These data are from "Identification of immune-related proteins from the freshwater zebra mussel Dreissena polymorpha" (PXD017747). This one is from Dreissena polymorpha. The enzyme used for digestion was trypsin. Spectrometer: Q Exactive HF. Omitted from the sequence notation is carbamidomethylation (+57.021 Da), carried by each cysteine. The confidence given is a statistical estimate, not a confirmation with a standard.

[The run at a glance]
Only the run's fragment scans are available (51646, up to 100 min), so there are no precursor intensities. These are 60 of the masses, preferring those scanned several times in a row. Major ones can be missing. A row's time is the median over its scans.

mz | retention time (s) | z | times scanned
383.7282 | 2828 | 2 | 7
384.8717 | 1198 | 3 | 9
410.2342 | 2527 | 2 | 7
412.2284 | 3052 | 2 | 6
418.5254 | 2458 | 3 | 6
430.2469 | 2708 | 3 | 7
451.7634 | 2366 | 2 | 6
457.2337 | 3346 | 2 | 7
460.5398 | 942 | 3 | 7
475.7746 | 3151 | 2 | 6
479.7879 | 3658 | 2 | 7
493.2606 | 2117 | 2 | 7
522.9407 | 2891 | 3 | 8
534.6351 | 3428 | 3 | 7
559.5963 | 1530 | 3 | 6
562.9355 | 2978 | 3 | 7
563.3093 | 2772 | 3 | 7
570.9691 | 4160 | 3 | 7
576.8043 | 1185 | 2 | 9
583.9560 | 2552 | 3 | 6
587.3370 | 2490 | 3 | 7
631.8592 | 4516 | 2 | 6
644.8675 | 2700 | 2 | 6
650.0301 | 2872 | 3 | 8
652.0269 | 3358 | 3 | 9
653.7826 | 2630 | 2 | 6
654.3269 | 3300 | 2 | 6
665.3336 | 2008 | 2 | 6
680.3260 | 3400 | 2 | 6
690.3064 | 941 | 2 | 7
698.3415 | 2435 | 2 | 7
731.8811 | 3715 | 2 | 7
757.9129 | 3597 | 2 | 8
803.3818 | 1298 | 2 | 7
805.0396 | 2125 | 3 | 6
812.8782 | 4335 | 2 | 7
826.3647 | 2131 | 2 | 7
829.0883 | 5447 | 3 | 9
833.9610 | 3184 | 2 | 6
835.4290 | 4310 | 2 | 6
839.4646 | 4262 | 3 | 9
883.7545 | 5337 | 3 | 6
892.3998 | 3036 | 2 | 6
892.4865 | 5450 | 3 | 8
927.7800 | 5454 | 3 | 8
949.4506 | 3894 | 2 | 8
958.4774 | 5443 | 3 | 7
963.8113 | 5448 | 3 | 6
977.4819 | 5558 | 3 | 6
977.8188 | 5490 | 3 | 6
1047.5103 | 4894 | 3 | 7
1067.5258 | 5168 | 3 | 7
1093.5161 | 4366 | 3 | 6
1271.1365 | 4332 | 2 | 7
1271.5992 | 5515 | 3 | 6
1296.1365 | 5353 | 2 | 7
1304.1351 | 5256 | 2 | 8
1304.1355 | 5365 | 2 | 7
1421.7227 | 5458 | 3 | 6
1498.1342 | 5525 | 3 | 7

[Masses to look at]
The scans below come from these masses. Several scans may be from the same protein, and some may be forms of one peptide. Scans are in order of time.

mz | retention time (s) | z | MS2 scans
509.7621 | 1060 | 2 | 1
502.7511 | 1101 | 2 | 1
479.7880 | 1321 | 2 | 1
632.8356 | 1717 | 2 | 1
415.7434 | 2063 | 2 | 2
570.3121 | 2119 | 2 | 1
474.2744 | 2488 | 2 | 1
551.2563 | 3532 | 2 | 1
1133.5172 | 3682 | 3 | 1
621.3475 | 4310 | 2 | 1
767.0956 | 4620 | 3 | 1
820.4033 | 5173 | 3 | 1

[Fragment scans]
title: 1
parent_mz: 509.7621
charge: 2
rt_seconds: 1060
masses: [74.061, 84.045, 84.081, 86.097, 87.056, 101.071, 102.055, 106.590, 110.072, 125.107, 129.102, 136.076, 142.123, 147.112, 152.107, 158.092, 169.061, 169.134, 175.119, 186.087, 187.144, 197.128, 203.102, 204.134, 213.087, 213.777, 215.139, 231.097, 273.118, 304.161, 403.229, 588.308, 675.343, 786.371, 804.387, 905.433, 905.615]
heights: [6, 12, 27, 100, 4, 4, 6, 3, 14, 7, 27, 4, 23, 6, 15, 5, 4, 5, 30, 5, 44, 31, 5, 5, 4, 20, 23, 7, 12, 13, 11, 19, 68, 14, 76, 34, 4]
Fragment ions:
74.061  imm T
84.045  imm E-H2O
86.097  imm L/I
101.071  imm Q
102.055  imm E
158.092  y1-NH3+
175.119  y1+
186.087  int GQ
187.144  a2+
197.128  b2-H2O+
203.102  int TE-CO
213.087  int TE-H2O
215.139  b2+
231.097  int TE
273.118  int SGQ
304.161  y2+
403.229  y3+
588.308  y5+
675.343  y6+
786.371  y7-H2O+
804.387  y7+
905.433  y8+
Shortlist:
1. LTESGQVER [secure, 99%]
From: Fibrinogen C-terminal domain-containing protein (DPMN_145215, A0A9D4F7Y5)

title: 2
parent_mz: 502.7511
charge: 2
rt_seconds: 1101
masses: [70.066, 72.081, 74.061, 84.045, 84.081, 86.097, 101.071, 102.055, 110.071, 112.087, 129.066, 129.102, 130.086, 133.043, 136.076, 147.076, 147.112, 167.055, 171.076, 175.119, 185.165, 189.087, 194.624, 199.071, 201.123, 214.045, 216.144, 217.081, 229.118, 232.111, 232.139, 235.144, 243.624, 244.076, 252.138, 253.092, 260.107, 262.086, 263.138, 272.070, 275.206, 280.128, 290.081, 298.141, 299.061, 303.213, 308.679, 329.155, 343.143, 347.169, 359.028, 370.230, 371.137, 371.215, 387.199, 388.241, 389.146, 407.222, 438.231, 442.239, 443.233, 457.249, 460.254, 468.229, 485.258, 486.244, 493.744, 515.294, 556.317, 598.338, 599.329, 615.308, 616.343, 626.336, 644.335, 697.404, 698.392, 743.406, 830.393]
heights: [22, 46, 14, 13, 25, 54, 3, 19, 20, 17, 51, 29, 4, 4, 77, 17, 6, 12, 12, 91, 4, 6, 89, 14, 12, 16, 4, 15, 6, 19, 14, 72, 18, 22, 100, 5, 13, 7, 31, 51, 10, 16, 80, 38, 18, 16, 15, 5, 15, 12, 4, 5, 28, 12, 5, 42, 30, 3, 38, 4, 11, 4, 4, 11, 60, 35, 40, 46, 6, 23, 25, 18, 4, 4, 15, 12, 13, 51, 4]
Fragment ions: -
Shortlist: no reliable match

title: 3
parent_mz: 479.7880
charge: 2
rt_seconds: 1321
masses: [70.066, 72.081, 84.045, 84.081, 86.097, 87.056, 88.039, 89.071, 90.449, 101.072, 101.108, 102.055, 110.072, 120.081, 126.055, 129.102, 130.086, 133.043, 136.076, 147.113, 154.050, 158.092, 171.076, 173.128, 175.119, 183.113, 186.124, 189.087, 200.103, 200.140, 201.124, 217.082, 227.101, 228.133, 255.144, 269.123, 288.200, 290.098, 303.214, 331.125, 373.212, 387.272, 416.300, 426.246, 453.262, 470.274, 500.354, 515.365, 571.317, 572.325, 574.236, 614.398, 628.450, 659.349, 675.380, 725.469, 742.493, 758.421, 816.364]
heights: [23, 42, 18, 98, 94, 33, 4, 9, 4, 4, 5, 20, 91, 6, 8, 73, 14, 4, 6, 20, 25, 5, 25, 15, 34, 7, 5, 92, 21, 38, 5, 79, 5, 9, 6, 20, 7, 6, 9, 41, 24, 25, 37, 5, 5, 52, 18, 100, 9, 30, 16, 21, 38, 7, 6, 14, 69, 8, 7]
Fragment ions:
72.081  imm V
84.045  imm E-H2O
84.081  imm K-NH3
86.097  imm L/I
87.056  imm N
101.108  imm K
102.055  imm E
129.102  y1-H2O+
130.086  y1-NH3+
147.113  y1+
189.087  a2+
200.140  int NI-CO
217.082  b2+
228.133  int NI
303.214  y2+
331.125  b3+
416.300  y3+
515.365  y4+
628.450  y5+
725.469  y6-NH3+
742.493  y6+
Shortlist:
1. SENIVLRK [secure, 99%]
From: Fibrinogen C-terminal domain-containing protein (DPMN_145215, A0A9D4F7Y5)

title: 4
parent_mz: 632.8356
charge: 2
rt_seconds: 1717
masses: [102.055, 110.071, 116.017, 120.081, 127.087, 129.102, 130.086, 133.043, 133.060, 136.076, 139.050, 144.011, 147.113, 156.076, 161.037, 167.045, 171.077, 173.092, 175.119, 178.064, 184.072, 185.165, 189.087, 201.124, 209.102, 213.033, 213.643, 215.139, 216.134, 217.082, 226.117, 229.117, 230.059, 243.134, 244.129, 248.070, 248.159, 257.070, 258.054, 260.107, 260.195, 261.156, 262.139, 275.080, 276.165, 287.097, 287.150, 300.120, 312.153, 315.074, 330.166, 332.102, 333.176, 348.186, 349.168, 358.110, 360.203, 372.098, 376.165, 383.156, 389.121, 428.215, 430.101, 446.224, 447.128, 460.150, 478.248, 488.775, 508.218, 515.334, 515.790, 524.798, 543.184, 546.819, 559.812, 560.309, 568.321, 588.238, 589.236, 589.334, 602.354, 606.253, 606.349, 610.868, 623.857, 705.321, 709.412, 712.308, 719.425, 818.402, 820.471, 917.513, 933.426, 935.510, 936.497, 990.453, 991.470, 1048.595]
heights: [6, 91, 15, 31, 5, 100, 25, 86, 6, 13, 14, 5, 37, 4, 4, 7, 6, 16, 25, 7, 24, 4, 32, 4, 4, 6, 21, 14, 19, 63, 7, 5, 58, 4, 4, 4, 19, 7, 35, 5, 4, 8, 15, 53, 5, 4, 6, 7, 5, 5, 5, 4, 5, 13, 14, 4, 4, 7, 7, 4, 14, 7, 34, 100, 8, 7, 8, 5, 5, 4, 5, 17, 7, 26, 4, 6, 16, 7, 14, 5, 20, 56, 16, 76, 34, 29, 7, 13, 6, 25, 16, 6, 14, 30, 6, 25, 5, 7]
Fragment ions:
102.055  imm E
129.102  y1-H2O+
130.086  y1-NH3+
147.113  y1+
189.087  a2+
217.082  b2+
248.159  y2+
312.153  b3-H2O+
330.166  b3+
478.248  y4+
515.790  y9-H2O++
524.798  y9++
606.349  y5+
719.425  y6+
820.471  y7+
935.510  y8+
1048.595  y9+
Shortlist:
1. SEIDTIKTETK [secure, 99%]
From: Fibrinogen C-terminal domain-containing protein (DPMN_145215, A0A9D4F7Y5)
Probable second peptide in the scan: CNGDLVCPSDK, charge 2, m/z 632.77; its peaks: y2+ 262.139, b2+ 275.080, b3+ 332.102, y4+ 446.224, b4+ 447.128, y5+ 606.253, y6+ 705.321, y7+ 818.402, y9+ 990.453

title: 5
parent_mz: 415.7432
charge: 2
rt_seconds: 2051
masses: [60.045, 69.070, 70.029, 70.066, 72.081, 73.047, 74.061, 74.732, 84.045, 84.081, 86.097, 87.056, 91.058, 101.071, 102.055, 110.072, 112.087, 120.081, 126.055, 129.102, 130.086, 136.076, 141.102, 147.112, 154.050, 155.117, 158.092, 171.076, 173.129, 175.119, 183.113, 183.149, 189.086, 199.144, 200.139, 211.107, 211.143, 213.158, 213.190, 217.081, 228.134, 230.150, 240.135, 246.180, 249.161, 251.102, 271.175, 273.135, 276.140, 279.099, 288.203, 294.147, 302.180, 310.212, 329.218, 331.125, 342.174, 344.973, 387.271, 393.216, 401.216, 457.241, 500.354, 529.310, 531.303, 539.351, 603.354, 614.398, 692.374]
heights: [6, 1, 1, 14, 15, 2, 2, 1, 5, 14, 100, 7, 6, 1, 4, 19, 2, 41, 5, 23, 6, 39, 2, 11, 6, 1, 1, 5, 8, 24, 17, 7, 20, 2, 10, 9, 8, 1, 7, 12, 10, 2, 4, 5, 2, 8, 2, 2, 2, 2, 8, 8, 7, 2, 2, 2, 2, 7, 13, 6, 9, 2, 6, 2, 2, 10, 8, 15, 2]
Against scan 3, this peptide measures about 128.09 Da lighter. The peaks in common include scan 3's b2+ and b3+. Moved by the same mass: scan 3's y2+ to 175.119 (y1+ here), y3+ to 288.203 (y2+ here), y4+ to 387.271 (y3+ here), y5+ to 500.354 (y4+ here), y6+ to 614.398 (y5+ here).
Fragment ions:
60.045  a1+
72.081  imm V
84.045  imm E-H2O
86.097  imm L/I
87.056  imm N
102.055  imm E
112.087  imm R-NH3
158.092  y1-NH3+
175.119  y1+
189.086  a2+
217.081  b2+
271.175  y2-NH3+
288.203  y2+
331.125  b3+
387.271  y3+
500.354  y4+
614.398  y5+
Shortlist:
1. SENIVLR [probable, 90%]
From: Fibrinogen C-terminal domain-containing protein (DPMN_145215, A0A9D4F7Y5)

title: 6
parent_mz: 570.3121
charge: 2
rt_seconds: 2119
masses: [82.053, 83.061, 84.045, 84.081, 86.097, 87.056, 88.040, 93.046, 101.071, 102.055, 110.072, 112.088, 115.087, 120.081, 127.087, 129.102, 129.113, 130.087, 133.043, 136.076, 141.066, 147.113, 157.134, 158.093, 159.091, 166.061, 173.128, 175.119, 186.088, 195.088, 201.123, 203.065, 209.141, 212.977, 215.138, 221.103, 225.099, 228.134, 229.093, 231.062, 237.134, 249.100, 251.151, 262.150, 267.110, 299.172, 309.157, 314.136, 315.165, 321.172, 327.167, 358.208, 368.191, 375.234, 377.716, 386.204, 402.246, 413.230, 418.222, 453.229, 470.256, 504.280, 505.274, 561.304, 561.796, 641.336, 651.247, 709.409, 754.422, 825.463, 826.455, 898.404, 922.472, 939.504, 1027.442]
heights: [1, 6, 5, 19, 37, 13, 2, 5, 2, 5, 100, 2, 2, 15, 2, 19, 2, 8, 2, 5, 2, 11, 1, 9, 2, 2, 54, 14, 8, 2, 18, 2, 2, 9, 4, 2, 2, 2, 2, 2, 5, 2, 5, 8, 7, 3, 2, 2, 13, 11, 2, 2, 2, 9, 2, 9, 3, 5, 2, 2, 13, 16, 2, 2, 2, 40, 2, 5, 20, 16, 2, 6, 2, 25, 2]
Fragment ions:
84.045  imm E-H2O
86.097  imm L/I
87.056  imm N
102.055  imm E
110.072  imm H
112.088  imm R-NH3
129.113  imm R
158.093  y1-NH3+
173.128  a2+
175.119  y1+
186.088  int NA
201.123  b2+
228.134  int LN
249.100  int HE-H2O
251.151  int IH
262.150  y2+
267.110  int HE
299.172  int LNA
315.165  b3+
321.172  y5++
358.208  y3-NH3+
368.191  b4-H2O+
375.234  y3+
377.716  y6++
386.204  b4+
413.230  y7++
470.256  y8++
504.280  y4+
561.304  precursor-H2O++
561.796  precursor-NH3++
641.336  y5+
754.422  y6+
825.463  y7+
922.472  y8-NH3+
939.504  y8+
Shortlist:
1. SLNAIHEISR [secure, 99%]
From: a variant or close relative of Fibrinogen C-terminal domain-containing protein (DPMN_145215, A0A9D4F7Y5)

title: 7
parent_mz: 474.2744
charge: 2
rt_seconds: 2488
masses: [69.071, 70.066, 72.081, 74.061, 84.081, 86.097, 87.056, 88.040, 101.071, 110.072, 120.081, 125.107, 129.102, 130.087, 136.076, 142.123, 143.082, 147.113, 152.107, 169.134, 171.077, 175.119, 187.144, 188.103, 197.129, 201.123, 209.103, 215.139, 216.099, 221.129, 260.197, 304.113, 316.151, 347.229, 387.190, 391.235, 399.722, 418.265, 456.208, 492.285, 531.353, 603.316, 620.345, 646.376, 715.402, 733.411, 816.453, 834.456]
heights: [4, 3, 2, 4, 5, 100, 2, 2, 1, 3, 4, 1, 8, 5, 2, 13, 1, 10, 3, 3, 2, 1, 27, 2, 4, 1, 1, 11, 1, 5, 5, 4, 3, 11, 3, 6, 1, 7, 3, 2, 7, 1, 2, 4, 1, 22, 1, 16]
Fragment ions:
74.061  imm T
84.081  imm K-NH3
86.097  imm L/I
88.040  imm D
129.102  y1-H2O+
130.087  y1-NH3+
147.113  y1+
187.144  a2+
197.129  b2-H2O+
201.123  y4-NH3++
215.139  b2+
260.197  y2+
304.113  int TSD
316.151  int SDI
347.229  y3+
387.190  int SDIA
418.265  y4+
531.353  y5+
646.376  y6+
715.402  y7-H2O+
733.411  y7+
816.453  y8-H2O+
834.456  y8+
Shortlist:
1. ITSDIASLK [secure, 99%]
From: a variant or close relative of Fibrinogen C-terminal domain-containing protein (DPMN_145215, A0A9D4F7Y5)

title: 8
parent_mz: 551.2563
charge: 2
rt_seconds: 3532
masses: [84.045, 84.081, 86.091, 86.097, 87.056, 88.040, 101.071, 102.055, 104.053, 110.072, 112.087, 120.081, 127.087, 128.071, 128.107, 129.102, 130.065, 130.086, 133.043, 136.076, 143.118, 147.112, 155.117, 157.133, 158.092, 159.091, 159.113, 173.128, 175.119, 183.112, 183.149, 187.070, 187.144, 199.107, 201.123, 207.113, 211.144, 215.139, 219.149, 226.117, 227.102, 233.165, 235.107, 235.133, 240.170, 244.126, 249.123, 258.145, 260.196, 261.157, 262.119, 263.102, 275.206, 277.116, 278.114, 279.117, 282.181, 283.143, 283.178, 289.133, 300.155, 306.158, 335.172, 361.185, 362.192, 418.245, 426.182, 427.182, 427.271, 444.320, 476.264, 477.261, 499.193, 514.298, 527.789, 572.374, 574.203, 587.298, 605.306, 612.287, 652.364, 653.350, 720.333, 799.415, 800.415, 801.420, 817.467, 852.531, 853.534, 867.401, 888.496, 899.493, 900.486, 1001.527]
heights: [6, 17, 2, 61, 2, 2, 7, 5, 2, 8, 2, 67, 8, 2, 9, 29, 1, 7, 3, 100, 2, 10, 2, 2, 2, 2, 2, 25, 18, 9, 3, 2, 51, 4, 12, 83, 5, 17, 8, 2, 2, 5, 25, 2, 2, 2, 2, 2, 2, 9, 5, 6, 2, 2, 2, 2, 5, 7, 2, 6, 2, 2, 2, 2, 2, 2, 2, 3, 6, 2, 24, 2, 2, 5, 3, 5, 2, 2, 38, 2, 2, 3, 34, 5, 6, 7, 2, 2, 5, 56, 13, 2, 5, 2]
Fragment ions:
84.045  imm E-H2O
86.097  imm L/I
88.040  imm D
102.055  imm E
104.053  imm M
112.087  imm R-NH3
120.081  imm F
136.076  imm Y
158.092  y1-NH3+
175.119  y1+
187.070  int EG
207.113  a2+
235.107  b2+
263.102  int FD
289.133  y2-NH3+
300.155  int EGL
306.158  y2+
476.264  y4+
587.298  y5-H2O+
605.306  y5+
720.333  y6+
867.401  y7+
Shortlist:
1. AYFDEGLMR [secure, 99%]
From: Fibrinogen C-terminal domain-containing protein (DPMN_145215, A0A9D4F7Y5)

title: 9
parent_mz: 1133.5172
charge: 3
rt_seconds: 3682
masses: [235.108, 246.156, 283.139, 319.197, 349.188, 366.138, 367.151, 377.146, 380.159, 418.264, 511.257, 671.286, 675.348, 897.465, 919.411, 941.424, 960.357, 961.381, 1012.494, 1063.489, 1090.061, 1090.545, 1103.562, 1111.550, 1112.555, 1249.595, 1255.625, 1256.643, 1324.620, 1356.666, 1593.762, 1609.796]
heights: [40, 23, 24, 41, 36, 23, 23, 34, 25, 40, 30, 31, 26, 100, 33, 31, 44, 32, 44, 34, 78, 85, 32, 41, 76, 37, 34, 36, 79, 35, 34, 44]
Fragment ions: -
Shortlist: unknown

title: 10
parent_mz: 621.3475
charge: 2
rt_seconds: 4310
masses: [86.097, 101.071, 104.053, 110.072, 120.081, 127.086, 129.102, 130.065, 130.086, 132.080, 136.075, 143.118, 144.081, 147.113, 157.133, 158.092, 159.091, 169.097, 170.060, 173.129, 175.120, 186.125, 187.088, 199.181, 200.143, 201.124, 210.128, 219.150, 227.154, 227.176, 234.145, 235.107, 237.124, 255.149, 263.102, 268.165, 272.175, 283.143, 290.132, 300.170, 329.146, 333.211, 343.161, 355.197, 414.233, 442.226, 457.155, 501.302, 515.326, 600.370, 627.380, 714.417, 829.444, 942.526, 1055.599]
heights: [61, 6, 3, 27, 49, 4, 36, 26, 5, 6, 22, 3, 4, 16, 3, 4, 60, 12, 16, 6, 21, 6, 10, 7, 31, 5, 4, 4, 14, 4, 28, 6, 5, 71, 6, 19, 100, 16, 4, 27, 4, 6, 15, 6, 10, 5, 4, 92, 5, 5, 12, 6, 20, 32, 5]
Fragment ions:
86.097  imm L/I
129.102  y1-H2O+
130.086  y1-NH3+
147.113  y1+
159.091  imm W
169.097  int PA
199.181  int LL-CO
227.176  int LL
234.145  y2+
268.165  int VPA
272.175  a2+
300.170  b2+
329.146  int DNV
333.211  y3+
343.161  int LDN
355.197  int PAVS
442.226  int LDNV
501.302  y5+
600.370  y6+
714.417  y7+
829.444  y8+
942.526  y9+
1055.599  y10+
Shortlist:
1. WLLDNVPAVSK [secure, 99%]
From: Probable glycerol kinase (DPMN_031723, A0A9D4RIA3)

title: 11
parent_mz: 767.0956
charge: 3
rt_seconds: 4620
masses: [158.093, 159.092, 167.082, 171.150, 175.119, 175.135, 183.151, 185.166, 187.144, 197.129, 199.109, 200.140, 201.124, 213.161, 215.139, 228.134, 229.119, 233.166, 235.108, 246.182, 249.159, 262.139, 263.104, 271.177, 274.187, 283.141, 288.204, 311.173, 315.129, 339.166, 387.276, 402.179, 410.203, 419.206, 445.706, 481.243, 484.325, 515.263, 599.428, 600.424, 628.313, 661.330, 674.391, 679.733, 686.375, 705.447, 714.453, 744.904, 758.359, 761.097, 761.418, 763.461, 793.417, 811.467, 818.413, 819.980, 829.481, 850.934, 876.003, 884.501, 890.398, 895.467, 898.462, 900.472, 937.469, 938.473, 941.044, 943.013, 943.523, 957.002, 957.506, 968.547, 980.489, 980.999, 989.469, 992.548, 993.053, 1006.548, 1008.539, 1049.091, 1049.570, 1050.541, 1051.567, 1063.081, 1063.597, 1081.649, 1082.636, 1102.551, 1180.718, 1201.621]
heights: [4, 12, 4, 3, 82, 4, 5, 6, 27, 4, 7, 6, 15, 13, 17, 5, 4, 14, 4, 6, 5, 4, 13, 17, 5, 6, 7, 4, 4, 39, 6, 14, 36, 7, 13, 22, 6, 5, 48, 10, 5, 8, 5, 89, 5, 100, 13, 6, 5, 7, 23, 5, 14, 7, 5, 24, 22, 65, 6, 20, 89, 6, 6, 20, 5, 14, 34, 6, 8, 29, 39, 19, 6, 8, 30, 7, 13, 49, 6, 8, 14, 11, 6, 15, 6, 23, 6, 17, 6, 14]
Fragment ions:
158.093  y1-NH3+
175.119  y1+
185.166  int VL-CO
213.161  int VL
235.108  a2+
263.104  b2+
271.177  y2-NH3+
288.204  y2+
387.276  y3+
402.179  b3-NH3+
419.206  b3+
445.706  b7++
515.263  b4-NH3+
599.428  y5+
661.330  b5+
679.733  y17+++
705.447  y12++
714.453  y6+
758.359  b6-NH3+
761.097  precursor-H2O+++
761.418  precursor-NH3+++
793.417  b13++
811.467  y7-H2O+
819.980  y14++
829.481  y7+
850.934  b14++
876.003  y15-NH3++
884.501  y15++
890.398  b7+
900.472  b15++
941.044  y16++
957.002  b16++
957.506  b16++ M+1
968.547  y8-NH3+
989.469  b8+
1006.548  b17++
1063.081  b18++
1081.649  y9-NH3+
1102.551  b9+
1180.718  y10-NH3+
1201.621  b10+
Shortlist:
1. FDRLENDVLVIRDDVLVIR [secure, 99%]
From: Fibrinogen C-terminal domain-containing protein (DPMN_145215, A0A9D4F7Y5)

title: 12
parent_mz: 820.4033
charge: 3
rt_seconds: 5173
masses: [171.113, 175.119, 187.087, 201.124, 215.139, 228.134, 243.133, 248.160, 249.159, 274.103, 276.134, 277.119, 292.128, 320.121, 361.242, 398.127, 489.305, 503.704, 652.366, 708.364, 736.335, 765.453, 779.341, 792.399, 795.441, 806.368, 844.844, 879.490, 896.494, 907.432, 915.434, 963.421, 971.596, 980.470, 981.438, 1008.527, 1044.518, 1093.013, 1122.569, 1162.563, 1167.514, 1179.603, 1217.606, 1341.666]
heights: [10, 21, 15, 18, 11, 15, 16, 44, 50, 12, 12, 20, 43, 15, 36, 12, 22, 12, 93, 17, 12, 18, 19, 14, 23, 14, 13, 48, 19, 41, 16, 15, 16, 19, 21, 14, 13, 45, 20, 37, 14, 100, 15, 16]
Fragment ions:
171.113  int LG
201.124  int LS
215.139  int LT
228.134  int NI
248.160  y2+
274.103  int SGE
276.134  b3+
277.119  int EF
292.128  int YQ
361.242  y3+
489.305  y4+
652.366  y5+
765.453  y6+
879.490  y7+
963.421  b10-H2O+
981.438  b10+
1008.527  y8+
1122.569  y9+
1162.563  y10-NH3+
1167.514  b11+
1179.603  y10+
Shortlist:
1. AGFGDLSGEFWLGNENIYQLTK [secure, 99%]
From: Fibrinogen C-terminal domain-containing protein (DPMN_145215, A0A9D4F7Y5)

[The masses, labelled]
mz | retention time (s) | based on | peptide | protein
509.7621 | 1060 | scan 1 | LTESGQVER | Fibrinogen C-terminal domain-containing protein (A0A9D4F7Y5)
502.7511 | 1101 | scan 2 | unlabelled | -
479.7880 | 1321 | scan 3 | SENIVLRK | Fibrinogen C-terminal domain-containing protein (A0A9D4F7Y5)
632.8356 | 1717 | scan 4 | SEIDTIKTETK | Fibrinogen C-terminal domain-containing protein (A0A9D4F7Y5)
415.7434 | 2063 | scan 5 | SENIVLR | Fibrinogen C-terminal domain-containing protein (A0A9D4F7Y5)
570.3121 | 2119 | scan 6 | SLNAIHEISR | a variant or close relative of Fibrinogen C-terminal domain-containing protein (A0A9D4F7Y5)
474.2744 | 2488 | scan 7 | ITSDIASLK | a variant or close relative of Fibrinogen C-terminal domain-containing protein (A0A9D4F7Y5)
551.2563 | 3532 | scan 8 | AYFDEGLMR | Fibrinogen C-terminal domain-containing protein (A0A9D4F7Y5)
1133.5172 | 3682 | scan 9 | unlabelled | -
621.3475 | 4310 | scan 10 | WLLDNVPAVSK | Probable glycerol kinase (A0A9D4RIA3)
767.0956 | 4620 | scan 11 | FDRLENDVLVIRDDVLVIR | Fibrinogen C-terminal domain-containing protein (A0A9D4F7Y5)
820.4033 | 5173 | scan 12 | AGFGDLSGEFWLGNENIYQLTK | Fibrinogen C-terminal domain-containing protein (A0A9D4F7Y5)

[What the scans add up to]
- Scans 1, 3, 4, 5, 6, 7, 8, 11 and 12: 9 peptides of Fibrinogen C-terminal domain-containing protein (DPMN_145215, A0A9D4F7Y5) or of its close relatives.